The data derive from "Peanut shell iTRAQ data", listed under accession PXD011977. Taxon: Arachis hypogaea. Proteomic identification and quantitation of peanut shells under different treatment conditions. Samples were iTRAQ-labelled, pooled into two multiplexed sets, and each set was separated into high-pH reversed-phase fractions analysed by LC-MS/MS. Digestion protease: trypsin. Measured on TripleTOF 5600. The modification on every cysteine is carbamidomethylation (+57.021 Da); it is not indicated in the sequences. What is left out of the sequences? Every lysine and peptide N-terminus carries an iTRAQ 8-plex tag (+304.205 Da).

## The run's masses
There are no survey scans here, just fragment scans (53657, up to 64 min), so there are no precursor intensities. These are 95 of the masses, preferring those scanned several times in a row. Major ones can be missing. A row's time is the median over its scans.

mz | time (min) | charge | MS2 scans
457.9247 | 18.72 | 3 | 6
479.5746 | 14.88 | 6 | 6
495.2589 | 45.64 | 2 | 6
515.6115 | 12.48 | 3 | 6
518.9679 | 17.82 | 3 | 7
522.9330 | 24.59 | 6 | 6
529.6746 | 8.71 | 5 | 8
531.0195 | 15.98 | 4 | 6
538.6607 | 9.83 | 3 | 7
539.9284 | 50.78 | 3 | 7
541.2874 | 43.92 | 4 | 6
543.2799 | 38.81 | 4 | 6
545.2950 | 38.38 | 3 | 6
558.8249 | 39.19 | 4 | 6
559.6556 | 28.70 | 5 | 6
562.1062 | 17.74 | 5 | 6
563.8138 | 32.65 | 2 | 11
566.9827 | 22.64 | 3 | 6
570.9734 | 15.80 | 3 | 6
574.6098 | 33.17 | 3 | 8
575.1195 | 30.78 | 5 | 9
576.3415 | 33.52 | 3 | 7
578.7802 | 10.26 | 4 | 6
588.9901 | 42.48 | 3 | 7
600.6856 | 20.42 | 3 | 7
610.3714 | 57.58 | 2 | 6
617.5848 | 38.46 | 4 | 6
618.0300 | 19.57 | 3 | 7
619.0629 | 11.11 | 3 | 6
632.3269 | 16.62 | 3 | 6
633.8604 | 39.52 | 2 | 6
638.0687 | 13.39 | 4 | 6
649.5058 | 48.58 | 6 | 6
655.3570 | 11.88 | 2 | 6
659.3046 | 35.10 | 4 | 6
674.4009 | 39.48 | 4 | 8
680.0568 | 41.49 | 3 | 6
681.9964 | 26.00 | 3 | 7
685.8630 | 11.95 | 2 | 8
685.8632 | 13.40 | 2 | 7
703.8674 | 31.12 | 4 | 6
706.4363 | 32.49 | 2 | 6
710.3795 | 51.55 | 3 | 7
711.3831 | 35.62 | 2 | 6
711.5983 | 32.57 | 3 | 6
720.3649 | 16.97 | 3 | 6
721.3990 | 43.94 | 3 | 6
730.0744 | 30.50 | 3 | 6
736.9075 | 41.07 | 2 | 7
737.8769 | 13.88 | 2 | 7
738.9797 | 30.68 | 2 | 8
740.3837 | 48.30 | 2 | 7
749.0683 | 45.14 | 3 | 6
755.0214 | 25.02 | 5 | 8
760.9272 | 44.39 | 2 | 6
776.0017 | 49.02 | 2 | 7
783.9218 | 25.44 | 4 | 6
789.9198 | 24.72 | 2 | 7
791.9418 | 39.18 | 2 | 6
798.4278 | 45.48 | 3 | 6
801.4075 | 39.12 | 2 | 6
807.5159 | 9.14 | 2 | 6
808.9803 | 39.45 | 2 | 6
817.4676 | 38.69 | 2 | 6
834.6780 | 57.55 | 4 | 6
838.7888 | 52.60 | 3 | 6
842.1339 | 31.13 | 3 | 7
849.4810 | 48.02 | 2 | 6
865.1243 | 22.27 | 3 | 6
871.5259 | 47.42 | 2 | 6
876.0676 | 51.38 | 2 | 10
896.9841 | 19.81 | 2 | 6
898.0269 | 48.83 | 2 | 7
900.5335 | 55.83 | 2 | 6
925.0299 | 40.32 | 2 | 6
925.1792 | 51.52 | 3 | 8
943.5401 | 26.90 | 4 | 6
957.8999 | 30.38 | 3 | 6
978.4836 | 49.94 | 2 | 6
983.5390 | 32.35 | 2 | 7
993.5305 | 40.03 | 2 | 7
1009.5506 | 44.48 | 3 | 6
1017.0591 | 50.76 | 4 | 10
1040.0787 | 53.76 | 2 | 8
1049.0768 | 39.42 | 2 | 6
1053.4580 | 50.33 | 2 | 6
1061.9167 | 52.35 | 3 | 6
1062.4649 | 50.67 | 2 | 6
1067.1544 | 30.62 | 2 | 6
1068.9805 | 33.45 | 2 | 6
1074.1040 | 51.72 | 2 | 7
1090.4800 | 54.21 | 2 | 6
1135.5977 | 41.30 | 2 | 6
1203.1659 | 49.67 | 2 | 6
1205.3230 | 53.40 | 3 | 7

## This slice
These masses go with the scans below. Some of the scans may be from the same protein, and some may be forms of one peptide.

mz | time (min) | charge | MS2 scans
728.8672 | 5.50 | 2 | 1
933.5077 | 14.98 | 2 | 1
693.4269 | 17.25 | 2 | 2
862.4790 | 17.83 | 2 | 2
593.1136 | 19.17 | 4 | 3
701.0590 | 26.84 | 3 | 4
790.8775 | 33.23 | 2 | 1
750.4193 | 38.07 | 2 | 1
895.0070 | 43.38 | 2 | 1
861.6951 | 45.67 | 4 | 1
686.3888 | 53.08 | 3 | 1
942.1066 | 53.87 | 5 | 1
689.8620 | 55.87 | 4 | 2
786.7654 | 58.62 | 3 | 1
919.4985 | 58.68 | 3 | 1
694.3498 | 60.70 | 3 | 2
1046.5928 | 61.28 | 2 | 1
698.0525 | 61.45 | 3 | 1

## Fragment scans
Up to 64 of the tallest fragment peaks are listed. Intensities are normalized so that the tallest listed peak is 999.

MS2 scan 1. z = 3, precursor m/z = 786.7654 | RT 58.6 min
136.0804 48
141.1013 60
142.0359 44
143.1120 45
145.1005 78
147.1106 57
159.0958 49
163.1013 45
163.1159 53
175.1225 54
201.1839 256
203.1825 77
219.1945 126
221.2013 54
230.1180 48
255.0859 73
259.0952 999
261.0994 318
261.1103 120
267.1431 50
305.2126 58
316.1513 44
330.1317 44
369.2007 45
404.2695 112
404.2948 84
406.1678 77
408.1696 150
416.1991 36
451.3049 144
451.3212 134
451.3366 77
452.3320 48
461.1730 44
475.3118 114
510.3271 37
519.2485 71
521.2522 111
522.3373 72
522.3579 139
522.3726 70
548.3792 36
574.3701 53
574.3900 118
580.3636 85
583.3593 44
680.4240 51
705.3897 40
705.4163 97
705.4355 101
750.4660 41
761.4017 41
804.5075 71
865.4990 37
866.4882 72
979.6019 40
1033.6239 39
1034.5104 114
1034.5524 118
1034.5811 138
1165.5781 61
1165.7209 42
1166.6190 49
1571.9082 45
Matches:
* VAVMVDDMIDTAGTIAK 90%
Assigned peaks: 305.21 (intact tag), 451.32 (y1+), 475.31 (b2+), 522.36 (y2+), 574.39 (b3+), 705.44 (b4+), 804.51 (b5+), 1034.55 (b7+), 1165.58 (b8+)

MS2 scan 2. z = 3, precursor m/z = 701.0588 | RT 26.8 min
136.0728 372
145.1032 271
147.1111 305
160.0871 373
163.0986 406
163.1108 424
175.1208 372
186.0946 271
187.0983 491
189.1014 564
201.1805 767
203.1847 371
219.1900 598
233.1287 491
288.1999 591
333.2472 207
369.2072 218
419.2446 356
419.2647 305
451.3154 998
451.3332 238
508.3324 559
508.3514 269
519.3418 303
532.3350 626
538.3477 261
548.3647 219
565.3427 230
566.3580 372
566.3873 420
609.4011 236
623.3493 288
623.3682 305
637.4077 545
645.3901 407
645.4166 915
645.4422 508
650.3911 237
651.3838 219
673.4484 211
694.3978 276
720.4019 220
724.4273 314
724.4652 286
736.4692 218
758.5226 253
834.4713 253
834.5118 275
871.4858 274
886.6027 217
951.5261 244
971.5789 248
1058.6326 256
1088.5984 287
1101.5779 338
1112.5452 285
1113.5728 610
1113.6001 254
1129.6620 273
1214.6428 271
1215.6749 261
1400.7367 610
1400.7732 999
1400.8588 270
Matches:
* TIMLANSAPYINGK 35%
Assigned peaks: 136.07 (imm Y), 451.32 (y1+), 508.33 (y2+), 519.34 (b2+), 650.39 (b3+), 834.51 (b5+), 1088.60 (b8-H2O+)

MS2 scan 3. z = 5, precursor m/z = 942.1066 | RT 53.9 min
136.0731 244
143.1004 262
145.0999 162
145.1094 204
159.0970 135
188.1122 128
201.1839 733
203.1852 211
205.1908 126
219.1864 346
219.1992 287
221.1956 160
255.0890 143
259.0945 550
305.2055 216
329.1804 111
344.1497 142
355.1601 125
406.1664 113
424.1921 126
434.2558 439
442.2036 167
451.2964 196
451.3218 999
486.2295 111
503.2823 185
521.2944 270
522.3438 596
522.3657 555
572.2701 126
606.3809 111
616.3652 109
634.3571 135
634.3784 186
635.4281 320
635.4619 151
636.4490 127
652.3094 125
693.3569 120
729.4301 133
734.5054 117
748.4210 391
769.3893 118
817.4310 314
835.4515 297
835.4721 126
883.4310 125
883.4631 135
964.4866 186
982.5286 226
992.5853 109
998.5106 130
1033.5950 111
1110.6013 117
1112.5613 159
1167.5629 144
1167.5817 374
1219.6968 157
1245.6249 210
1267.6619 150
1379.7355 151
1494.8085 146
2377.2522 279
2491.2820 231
Matches:
* ESINSFQGVLDGKYDDLPEQSFYM[Oxidation]VGGIEEVIAK 90%
Assigned peaks: 136.07 (imm Y), 259.09 (EE internal), 344.15 (DDL internal), 434.26 (b1+), 451.32 (y1+), 503.28 (b2-H2O+), 521.29 (b2+), 522.37 (y2+), 606.38 (a3+), 616.37 (b3-H2O+), 634.38 (b3+), 635.43 (y3+), 734.51 (y4+), 748.42 (b4+), 817.43 (b5-H2O+), 835.45 (b5+), 964.49 (b6-H2O+), 982.53 (b6+), 992.59 (y6+), 1110.60 (b7+), 1167.58 (b8+), 1219.70 (y9+), 1379.74 (b10+), 1494.81 (b11+), 2377.25 (b16+)

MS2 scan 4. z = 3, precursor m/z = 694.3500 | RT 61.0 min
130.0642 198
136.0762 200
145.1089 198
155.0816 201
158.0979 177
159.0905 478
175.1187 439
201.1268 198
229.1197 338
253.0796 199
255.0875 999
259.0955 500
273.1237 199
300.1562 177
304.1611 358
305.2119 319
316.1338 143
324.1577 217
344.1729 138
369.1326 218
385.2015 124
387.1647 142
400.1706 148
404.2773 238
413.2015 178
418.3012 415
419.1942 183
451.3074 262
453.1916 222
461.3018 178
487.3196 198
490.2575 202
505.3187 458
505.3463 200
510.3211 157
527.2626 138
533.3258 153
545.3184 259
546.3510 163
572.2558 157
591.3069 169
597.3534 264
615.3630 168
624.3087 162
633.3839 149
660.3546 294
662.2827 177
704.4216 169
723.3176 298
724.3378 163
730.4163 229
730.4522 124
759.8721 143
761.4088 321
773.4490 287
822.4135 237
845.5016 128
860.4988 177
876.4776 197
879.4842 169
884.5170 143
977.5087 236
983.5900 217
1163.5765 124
Matches: no confident match

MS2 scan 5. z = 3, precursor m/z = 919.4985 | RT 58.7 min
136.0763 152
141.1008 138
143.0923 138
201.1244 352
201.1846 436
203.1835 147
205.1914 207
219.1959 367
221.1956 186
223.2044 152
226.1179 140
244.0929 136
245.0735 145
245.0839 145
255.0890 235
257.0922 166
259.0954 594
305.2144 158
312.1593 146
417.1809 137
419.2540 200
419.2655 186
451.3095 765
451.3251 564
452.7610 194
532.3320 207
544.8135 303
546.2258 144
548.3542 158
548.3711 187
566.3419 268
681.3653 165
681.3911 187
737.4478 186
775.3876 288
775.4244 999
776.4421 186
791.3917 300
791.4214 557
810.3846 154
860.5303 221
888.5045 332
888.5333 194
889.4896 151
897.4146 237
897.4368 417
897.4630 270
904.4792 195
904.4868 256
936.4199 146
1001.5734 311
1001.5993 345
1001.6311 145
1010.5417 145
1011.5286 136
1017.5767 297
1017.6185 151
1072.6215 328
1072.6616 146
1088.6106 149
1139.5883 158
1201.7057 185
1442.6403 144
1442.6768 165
Matches:
* NLQDIIAILGM[Oxidation]DELSEDDK 99%
Assigned peaks: 419.25 (b1+), 451.33 (y1+), 532.33 (b2+), 566.34 (y2+), 681.37 (y3+), 775.42 (b4+), 888.50 (b5+), 897.44 (y5+), 1001.60 (b6+), 1010.54 (y6+), 1072.62 (b7+), 1139.59 (y7+)

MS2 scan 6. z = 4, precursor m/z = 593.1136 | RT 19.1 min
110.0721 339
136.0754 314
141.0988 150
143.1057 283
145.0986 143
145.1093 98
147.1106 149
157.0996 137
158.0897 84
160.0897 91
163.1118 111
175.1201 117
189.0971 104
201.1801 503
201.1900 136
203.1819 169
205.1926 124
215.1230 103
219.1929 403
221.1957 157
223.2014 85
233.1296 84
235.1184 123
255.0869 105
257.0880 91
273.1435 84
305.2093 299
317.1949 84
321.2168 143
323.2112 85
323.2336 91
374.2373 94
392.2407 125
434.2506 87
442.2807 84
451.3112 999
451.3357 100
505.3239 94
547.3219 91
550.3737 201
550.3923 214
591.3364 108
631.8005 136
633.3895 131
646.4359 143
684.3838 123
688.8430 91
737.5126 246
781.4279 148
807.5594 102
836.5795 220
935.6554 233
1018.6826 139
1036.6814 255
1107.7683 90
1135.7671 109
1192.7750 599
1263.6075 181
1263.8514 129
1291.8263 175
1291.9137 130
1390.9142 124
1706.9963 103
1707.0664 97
Matches:
* KVVTVGVVGGSDLVK 99%
Assigned peaks: 305.21 (intact tag), 451.31 (y1+), 550.39 (y2+), 646.44 (b7++), 737.51 (b1+), 836.58 (b2+), 935.66 (b3+), 1018.68 (b4-H2O+), 1036.68 (b4+), 1107.77 (a5+), 1135.77 (b5+), 1192.78 (b6+), 1390.91 (b8+), 1707.00 (b12+)

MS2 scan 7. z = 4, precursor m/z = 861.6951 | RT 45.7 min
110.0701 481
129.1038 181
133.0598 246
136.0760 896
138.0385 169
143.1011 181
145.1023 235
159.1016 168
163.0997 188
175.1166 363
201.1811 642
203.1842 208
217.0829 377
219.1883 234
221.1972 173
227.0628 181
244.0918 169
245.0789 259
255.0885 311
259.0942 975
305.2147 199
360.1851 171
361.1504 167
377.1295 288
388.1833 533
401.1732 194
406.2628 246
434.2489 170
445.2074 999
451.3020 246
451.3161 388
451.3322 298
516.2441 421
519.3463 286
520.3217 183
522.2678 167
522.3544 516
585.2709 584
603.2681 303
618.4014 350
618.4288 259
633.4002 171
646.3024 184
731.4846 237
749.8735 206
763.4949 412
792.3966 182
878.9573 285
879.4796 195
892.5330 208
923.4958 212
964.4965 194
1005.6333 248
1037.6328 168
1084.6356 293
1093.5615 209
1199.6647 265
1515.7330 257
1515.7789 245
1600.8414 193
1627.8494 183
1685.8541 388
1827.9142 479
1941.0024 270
Matches:
* TIVIEHSN[Deamidated]DGSGIGAALLAASHSQYLGVDEN 75%
* TIVIEHSNDGSGIGAALLAASHSQYLGVDEN selected as M+1 5%
Assigned peaks for the leading candidate: 110.07 (imm H), 133.06 (y1+), 136.08 (imm Y), 244.09 (y2-H2O+), 245.08 (y2-NH3+), 305.21 (intact tag), 377.13 (y3+), 406.26 (b1+), 519.35 (b2+), 618.40 (b3+), 646.30 (y6+), 731.48 (b4+), 749.87 (b12-NH3++), 878.96 (b15++), 1084.64 (b7+), 1199.66 (b8+), 1515.78 (b12+), 1685.85 (b14+), 1827.91 (b16+), 1941.00 (b17+)

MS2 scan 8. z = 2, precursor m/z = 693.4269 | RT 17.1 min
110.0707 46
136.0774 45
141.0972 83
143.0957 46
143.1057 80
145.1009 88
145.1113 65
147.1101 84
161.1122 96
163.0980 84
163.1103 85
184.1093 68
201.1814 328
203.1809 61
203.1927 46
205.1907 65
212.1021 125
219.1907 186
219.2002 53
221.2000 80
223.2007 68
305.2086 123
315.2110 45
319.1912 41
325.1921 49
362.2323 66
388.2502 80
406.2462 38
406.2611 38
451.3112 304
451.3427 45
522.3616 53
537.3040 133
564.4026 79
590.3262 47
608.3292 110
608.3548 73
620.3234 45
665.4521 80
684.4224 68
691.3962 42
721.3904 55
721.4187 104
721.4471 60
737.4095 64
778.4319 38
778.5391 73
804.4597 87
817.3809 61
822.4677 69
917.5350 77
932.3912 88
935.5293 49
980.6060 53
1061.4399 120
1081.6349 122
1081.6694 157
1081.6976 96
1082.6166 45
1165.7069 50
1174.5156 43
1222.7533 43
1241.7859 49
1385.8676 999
Matches:
* TMAITLK 99%
Assigned peaks: 406.26 (b1+), 451.31 (y1+), 537.30 (b2+), 564.40 (y2+), 590.33 (b3-H2O+), 608.33 (b3+), 665.45 (y3+), 684.42 (parent-H2O++), 721.42 (b4+), 778.54 (y4+), 804.46 (b5-H2O+), 822.47 (b5+), 917.54 (b6-H2O+), 980.61 (y6+), 1385.87 (parent+)

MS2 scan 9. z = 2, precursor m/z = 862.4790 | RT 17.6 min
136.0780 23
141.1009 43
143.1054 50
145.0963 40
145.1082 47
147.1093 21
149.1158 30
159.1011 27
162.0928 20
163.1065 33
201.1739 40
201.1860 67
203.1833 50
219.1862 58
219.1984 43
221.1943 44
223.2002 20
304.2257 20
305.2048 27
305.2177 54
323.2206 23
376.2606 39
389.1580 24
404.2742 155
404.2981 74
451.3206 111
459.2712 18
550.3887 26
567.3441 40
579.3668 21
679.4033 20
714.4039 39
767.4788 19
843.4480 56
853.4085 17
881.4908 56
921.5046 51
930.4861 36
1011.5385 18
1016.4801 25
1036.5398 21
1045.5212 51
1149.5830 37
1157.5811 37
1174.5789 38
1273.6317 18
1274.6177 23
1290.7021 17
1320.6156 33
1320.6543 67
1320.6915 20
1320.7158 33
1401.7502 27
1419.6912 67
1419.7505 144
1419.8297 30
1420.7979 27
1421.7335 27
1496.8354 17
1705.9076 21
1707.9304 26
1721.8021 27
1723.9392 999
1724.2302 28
Matches:
* VYFESDEVK 99%
Assigned peaks: 136.08 (imm Y), 404.27 (b1+), 451.32 (y1+), 550.39 (y2+), 567.34 (b2+), 714.40 (b3+), 843.45 (b4+), 881.49 (y5+), 930.49 (b5+), 1045.52 (b6+), 1157.58 (y7+), 1174.58 (b7+), 1273.63 (b8+), 1320.65 (y8+), 1723.94 (parent+)

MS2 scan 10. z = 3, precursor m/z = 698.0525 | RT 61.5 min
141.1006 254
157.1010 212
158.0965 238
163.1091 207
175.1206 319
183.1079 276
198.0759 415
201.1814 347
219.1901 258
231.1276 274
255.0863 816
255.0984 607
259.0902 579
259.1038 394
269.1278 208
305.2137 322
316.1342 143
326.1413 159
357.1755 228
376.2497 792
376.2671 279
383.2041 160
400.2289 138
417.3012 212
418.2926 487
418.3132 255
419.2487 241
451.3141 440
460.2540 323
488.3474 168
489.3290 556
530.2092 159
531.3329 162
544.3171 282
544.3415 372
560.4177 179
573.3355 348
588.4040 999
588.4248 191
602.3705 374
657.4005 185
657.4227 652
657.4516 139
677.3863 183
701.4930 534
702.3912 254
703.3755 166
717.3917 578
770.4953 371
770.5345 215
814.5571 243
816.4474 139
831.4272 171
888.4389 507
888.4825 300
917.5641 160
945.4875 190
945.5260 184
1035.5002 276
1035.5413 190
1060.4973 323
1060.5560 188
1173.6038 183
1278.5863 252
Matches:
* IAVILNEFGEEIGVER 99%
Assigned peaks: 175.12 (y1+), 305.21 (intact tag), 357.18 (LNE internal), 418.29 (b1+), 460.25 (y4+), 489.33 (b2+), 560.42 (a3+), 573.34 (y5+), 588.40 (b3+), 701.49 (b4+), 702.39 (y6+), 814.56 (b5+), 831.43 (y7+), 888.44 (y8+), 1035.50 (y9+), 1278.59 (y11+)

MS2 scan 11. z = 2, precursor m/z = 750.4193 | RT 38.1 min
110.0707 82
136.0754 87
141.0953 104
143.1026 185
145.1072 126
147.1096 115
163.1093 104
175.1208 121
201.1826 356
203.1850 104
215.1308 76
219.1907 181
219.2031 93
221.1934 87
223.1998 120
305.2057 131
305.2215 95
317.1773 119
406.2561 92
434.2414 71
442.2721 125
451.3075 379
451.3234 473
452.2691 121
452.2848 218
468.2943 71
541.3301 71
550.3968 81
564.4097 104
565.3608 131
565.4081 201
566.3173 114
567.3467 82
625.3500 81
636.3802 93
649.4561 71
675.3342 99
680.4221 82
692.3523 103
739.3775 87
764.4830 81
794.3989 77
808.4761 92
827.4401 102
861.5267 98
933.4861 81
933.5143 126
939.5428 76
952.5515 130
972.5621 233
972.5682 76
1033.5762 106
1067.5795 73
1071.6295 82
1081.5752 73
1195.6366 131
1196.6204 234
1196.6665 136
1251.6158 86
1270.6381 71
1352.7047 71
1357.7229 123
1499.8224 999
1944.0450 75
Matches:
* YVLQPFWSR 35%
Assigned peaks: 136.08 (imm Y), 175.12 (y1+), 567.35 (b2+), 675.33 (y5-NH3+), 680.42 (b3+), 692.35 (y5+), 808.48 (b4+), 933.49 (y7+), 1499.82 (parent+)

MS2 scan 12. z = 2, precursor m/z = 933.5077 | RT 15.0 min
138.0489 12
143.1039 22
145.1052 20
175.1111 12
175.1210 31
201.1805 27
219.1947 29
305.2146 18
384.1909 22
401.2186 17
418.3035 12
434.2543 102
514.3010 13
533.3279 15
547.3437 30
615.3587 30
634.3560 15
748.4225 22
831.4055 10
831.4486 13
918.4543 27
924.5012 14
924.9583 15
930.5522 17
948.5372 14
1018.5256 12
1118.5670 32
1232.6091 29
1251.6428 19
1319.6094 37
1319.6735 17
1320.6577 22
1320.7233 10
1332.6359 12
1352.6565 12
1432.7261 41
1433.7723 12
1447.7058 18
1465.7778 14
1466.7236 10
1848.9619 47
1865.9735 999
Matches:
* EISNTVSSETLPER 99%
Assigned peaks: 175.12 (y1+), 305.21 (intact tag), 384.19 (y3-NH3+), 401.22 (y3+), 434.25 (b1+), 514.30 (y4+), 547.34 (b2+), 748.42 (b4+), 831.41 (y7+), 831.45 (b5-H2O+), 918.45 (y8+), 924.50 (parent-H2O++), 948.54 (b6+), 1018.53 (b7-NH3+), 1118.57 (y10+), 1232.61 (y11+), 1251.64 (b9+), 1432.73 (y13+), 1465.78 (b11+), 1865.97 (parent+)

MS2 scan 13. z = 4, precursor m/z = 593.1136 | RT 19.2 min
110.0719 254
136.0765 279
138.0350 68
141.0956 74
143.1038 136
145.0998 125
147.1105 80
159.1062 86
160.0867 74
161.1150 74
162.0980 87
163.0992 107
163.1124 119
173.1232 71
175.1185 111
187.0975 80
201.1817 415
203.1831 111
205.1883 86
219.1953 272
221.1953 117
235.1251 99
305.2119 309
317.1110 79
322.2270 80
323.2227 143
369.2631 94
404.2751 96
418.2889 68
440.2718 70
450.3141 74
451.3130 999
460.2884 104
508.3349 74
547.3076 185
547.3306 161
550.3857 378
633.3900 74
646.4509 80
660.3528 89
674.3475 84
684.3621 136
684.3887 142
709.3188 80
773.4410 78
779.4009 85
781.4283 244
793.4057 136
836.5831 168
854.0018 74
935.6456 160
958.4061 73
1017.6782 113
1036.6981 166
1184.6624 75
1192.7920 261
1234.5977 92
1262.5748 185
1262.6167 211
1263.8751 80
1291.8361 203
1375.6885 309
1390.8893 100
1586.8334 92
Same precursor as scan 6 and at about the same time. Shared peaks include scan 6's b2+, b3+, b4+, b6+, y1+ and y2+.
Matches:
* KVVTVGVVGGSDLVK 99%
Assigned peaks: 305.21 (intact tag), 317.11 (GGSD internal), 369.26 (b1++), 451.31 (y1+), 550.39 (y2+), 646.45 (y3-NH3+), 836.58 (b2+), 854.00 (b12++), 935.65 (b3+), 1036.70 (b4+), 1192.79 (b6+), 1291.84 (b7+)

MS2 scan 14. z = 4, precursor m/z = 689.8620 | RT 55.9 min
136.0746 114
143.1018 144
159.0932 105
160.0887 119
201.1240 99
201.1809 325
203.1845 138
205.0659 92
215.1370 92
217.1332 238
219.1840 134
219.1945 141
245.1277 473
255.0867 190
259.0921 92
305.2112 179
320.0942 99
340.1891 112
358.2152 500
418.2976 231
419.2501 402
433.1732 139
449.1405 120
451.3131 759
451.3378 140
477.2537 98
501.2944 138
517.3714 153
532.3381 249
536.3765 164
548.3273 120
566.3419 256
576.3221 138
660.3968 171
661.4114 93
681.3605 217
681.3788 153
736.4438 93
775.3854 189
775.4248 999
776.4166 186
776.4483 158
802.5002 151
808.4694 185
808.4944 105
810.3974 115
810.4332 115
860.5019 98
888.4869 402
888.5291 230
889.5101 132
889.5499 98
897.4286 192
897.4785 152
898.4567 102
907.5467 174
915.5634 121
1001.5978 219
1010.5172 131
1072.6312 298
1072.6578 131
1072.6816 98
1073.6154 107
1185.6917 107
Same neutral mass as scan 5, in a different charge state, but 3 min earlier. Recurring here: that scan's b1+, b2+, b4+, b6+, b7+, y1+, y2+ and y3+.
Matches:
* NLQDIIAILGM[Oxidation]DELSEDDK 99%
Assigned peaks: 305.21 (intact tag), 419.25 (b1+), 433.17 (LGM[Oxidation]D internal), 451.31 (y1+), 532.34 (b2+), 548.33 (y2-H2O+), 566.34 (y2+), 660.40 (b3+), 681.38 (y3+), 775.42 (b4+), 1001.60 (b6+), 1010.52 (y6+), 1072.63 (b7+), 1185.69 (b8+)

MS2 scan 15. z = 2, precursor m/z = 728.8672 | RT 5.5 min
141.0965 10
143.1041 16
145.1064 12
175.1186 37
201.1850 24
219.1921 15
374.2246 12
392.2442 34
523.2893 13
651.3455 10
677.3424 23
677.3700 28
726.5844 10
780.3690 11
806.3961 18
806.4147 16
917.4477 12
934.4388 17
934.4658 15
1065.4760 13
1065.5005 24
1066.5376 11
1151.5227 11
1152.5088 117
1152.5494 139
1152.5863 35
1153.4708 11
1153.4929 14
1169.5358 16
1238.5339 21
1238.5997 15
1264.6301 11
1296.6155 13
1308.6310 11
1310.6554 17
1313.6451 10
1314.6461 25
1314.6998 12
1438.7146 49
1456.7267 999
Matches:
* SMQESSGASIR 99%
Assigned peaks: 175.12 (y1+), 392.24 (b1+), 523.29 (b2+), 651.35 (b3+), 677.37 (y7+), 806.40 (y8+), 917.45 (y9-NH3+), 934.47 (y9+), 1065.48 (b8-NH3+), 1065.50 (y10+), 1151.52 (b9-H2O+), 1152.51 (b9-NH3+), 1169.54 (b9+), 1264.63 (b10-H2O+)

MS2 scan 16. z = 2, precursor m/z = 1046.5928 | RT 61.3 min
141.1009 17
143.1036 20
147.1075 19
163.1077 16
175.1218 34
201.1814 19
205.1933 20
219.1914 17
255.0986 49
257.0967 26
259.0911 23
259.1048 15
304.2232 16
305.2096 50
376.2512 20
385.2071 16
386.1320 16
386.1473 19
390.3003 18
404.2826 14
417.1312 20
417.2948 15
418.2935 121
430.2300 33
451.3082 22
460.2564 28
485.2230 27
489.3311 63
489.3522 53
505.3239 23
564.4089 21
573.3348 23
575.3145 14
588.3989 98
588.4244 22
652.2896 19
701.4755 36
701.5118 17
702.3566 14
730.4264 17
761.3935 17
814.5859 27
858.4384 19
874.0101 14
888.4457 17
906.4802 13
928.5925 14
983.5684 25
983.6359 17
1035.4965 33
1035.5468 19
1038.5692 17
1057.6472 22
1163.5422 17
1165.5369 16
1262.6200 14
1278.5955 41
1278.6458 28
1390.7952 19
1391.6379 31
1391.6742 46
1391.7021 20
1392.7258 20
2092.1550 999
Same neutral mass as scan 10, at another charge and at about the same time. Shared peaks include scan 10's b2+, b3+, y1+, y4+, y5+, y8+, y9+ and y11+.
Matches:
* IAVILNEFGEEIGVER 99%
Assigned peaks: 175.12 (y1+), 305.21 (intact tag), 390.30 (a1+), 418.29 (b1+), 460.26 (y4+), 489.33 (b2+), 573.33 (y5+), 588.40 (b3+), 701.48 (b4+), 814.59 (b5+), 888.45 (y8+), 1035.50 (y9+), 1057.65 (b7+), 1278.60 (y11+), 1390.80 (b10+), 1391.67 (y12+), 2092.16 (parent+)

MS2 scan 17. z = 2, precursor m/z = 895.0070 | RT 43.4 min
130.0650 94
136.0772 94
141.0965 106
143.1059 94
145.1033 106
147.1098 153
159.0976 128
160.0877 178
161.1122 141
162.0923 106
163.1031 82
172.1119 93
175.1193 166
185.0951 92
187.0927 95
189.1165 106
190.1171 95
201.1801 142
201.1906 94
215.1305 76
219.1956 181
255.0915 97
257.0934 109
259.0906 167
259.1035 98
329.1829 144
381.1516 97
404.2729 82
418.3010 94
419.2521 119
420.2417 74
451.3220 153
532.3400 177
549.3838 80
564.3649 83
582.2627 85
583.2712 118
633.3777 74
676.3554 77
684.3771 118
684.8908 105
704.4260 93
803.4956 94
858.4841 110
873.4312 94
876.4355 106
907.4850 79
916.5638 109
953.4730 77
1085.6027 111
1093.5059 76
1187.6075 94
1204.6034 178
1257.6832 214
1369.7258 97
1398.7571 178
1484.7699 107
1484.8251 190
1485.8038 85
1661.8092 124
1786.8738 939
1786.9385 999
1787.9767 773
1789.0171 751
Matches:
* NITAVIPYFGYAR 90%
Assigned peaks: 136.08 (imm Y), 175.12 (y1+), 419.25 (b1+), 532.34 (b2+), 633.38 (b3+), 704.43 (b4+), 803.50 (b5+), 873.43 (y7+), 916.56 (b6+), 1257.68 (y11+)

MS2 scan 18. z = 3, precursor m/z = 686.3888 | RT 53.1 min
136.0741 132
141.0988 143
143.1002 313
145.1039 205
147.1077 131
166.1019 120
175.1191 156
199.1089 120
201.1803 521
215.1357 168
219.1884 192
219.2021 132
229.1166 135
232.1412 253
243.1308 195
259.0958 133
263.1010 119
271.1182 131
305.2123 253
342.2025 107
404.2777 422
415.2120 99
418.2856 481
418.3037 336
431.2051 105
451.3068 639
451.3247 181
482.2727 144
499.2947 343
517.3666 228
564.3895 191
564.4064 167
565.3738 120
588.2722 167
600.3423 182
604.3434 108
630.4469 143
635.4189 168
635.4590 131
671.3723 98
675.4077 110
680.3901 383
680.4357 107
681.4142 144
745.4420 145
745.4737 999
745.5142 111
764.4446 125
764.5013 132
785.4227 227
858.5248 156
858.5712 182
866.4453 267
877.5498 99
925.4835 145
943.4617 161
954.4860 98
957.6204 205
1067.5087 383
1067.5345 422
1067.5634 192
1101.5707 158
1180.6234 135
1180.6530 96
Matches:
* LFDADSNILEALK 99%
Assigned peaks: 305.21 (intact tag), 418.30 (b1+), 451.32 (y1+), 564.41 (y2+), 565.37 (b2+), 680.39 (b3+), 764.50 (y4+), 866.45 (b5+), 877.55 (y5+), 1067.53 (b7+), 1180.62 (b8+)

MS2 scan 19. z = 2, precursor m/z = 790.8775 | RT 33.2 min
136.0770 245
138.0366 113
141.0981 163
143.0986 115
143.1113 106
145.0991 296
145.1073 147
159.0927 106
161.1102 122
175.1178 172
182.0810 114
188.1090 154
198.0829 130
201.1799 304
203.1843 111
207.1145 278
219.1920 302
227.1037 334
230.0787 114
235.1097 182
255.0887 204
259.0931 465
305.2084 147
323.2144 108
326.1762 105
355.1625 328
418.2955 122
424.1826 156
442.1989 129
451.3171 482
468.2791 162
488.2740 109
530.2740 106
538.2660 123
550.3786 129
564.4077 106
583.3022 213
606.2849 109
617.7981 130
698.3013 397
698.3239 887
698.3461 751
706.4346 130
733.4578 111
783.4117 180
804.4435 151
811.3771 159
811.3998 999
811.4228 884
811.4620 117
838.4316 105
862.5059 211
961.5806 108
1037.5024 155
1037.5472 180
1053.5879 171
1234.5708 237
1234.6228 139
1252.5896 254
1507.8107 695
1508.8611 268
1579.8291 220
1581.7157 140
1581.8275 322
Matches:
* YDDLPEQSFY 99%
Assigned peaks: 136.08 (imm Y), 182.08 (y1+), 355.16 (PEQ internal), 468.28 (b1+), 583.30 (b2+), 698.32 (b3+), 811.42 (b4+), 1037.50 (b6+), 1234.57 (b8-H2O+), 1252.59 (b8+)

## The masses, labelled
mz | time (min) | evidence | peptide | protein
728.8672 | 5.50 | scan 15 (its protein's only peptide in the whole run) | SMQESSGASIR | K Homology domain-containing protein (A0A444ZHP8) (rests on one peptide)
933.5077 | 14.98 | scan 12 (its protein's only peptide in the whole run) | EISNTVSSETLPER | C3H1-type domain-containing protein (A0A444XZS1) (rests on one peptide)
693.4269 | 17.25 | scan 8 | TMAITLK | PFK
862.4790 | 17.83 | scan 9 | VYFESDEVK | PFK
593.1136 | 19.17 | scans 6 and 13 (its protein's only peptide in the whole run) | KVVTVGVVGGSDLVK | Phosphomannomutase (A0A1N7TA48) (rests on one peptide)
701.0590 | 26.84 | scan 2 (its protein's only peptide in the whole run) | TIMLANSAPYINGK (only a guess) | L-ascorbate oxidase (A0A445EL50), if the peptide is right (rests on one peptide)
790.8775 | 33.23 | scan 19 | YDDLPEQSFY | ATP synthase subunit beta (A0A444XW75)
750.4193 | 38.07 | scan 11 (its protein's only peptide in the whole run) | YVLQPFWSR (only a guess) | Aminoalcoholphosphotransferase (A0A445CZM2), if the peptide is right (rests on one peptide)
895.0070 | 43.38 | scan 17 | NITAVIPYFGYAR | ribose-phosphate diphosphokinase (A0A445EIR7)
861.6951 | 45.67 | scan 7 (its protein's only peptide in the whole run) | TIVIEHSN[Deamidated]DGSGIGAALLAASHSQYLGVDEN (uncertain) | Phosphotransferase (A0A445DXW4), if the peptide is right (rests on one peptide)
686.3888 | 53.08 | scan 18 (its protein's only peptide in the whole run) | LFDADSNILEALK | glucan endo-1,3-beta-D-glucosidase (A0A444YUT7) (rests on one peptide)
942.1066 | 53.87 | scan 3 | ESINSFQGVLDGKYDDLPEQSFYM[Oxidation]VGGIEEVIAK | ATP synthase subunit beta (A0A444XW75)
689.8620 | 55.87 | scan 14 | NLQDIIAILGM[Oxidation]DELSEDDK | ATP synthase subunit beta (A0A444XW75)
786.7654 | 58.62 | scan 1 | VAVMVDDMIDTAGTIAK | ribose-phosphate diphosphokinase (A0A445EIR7)
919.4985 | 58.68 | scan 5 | NLQDIIAILGM[Oxidation]DELSEDDK | ATP synthase subunit beta (A0A444XW75)
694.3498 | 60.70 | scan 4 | unknown | -
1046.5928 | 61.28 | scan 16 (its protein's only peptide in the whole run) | IAVILNEFGEEIGVER | CobW C-terminal domain-containing protein (A0A445D5J4) (rests on one peptide)
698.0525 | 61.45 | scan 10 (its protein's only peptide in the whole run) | IAVILNEFGEEIGVER | CobW C-terminal domain-containing protein (A0A445D5J4) (rests on one peptide)

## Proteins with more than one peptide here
- Scans 1 and 17: 2 peptides of ribose-phosphate diphosphokinase (Ahy_A02g009996, A0A445EIR7). These scans cover residues 171-183 and 303-319 of its 407 residues.
- Scans 3, 5, 14 and 19: 3 peptides of ATP synthase subunit beta (Ahy_B09g099922, A0A444XW75). These scans cover residues 474-492 and 527-560 of its 570 residues.
- Scans 8 and 9: 2 peptides of ATP-dependent 6-phosphofructokinase (PFK, A0A445D399). These scans cover residues 136-144 and 415-421 of its 542 residues.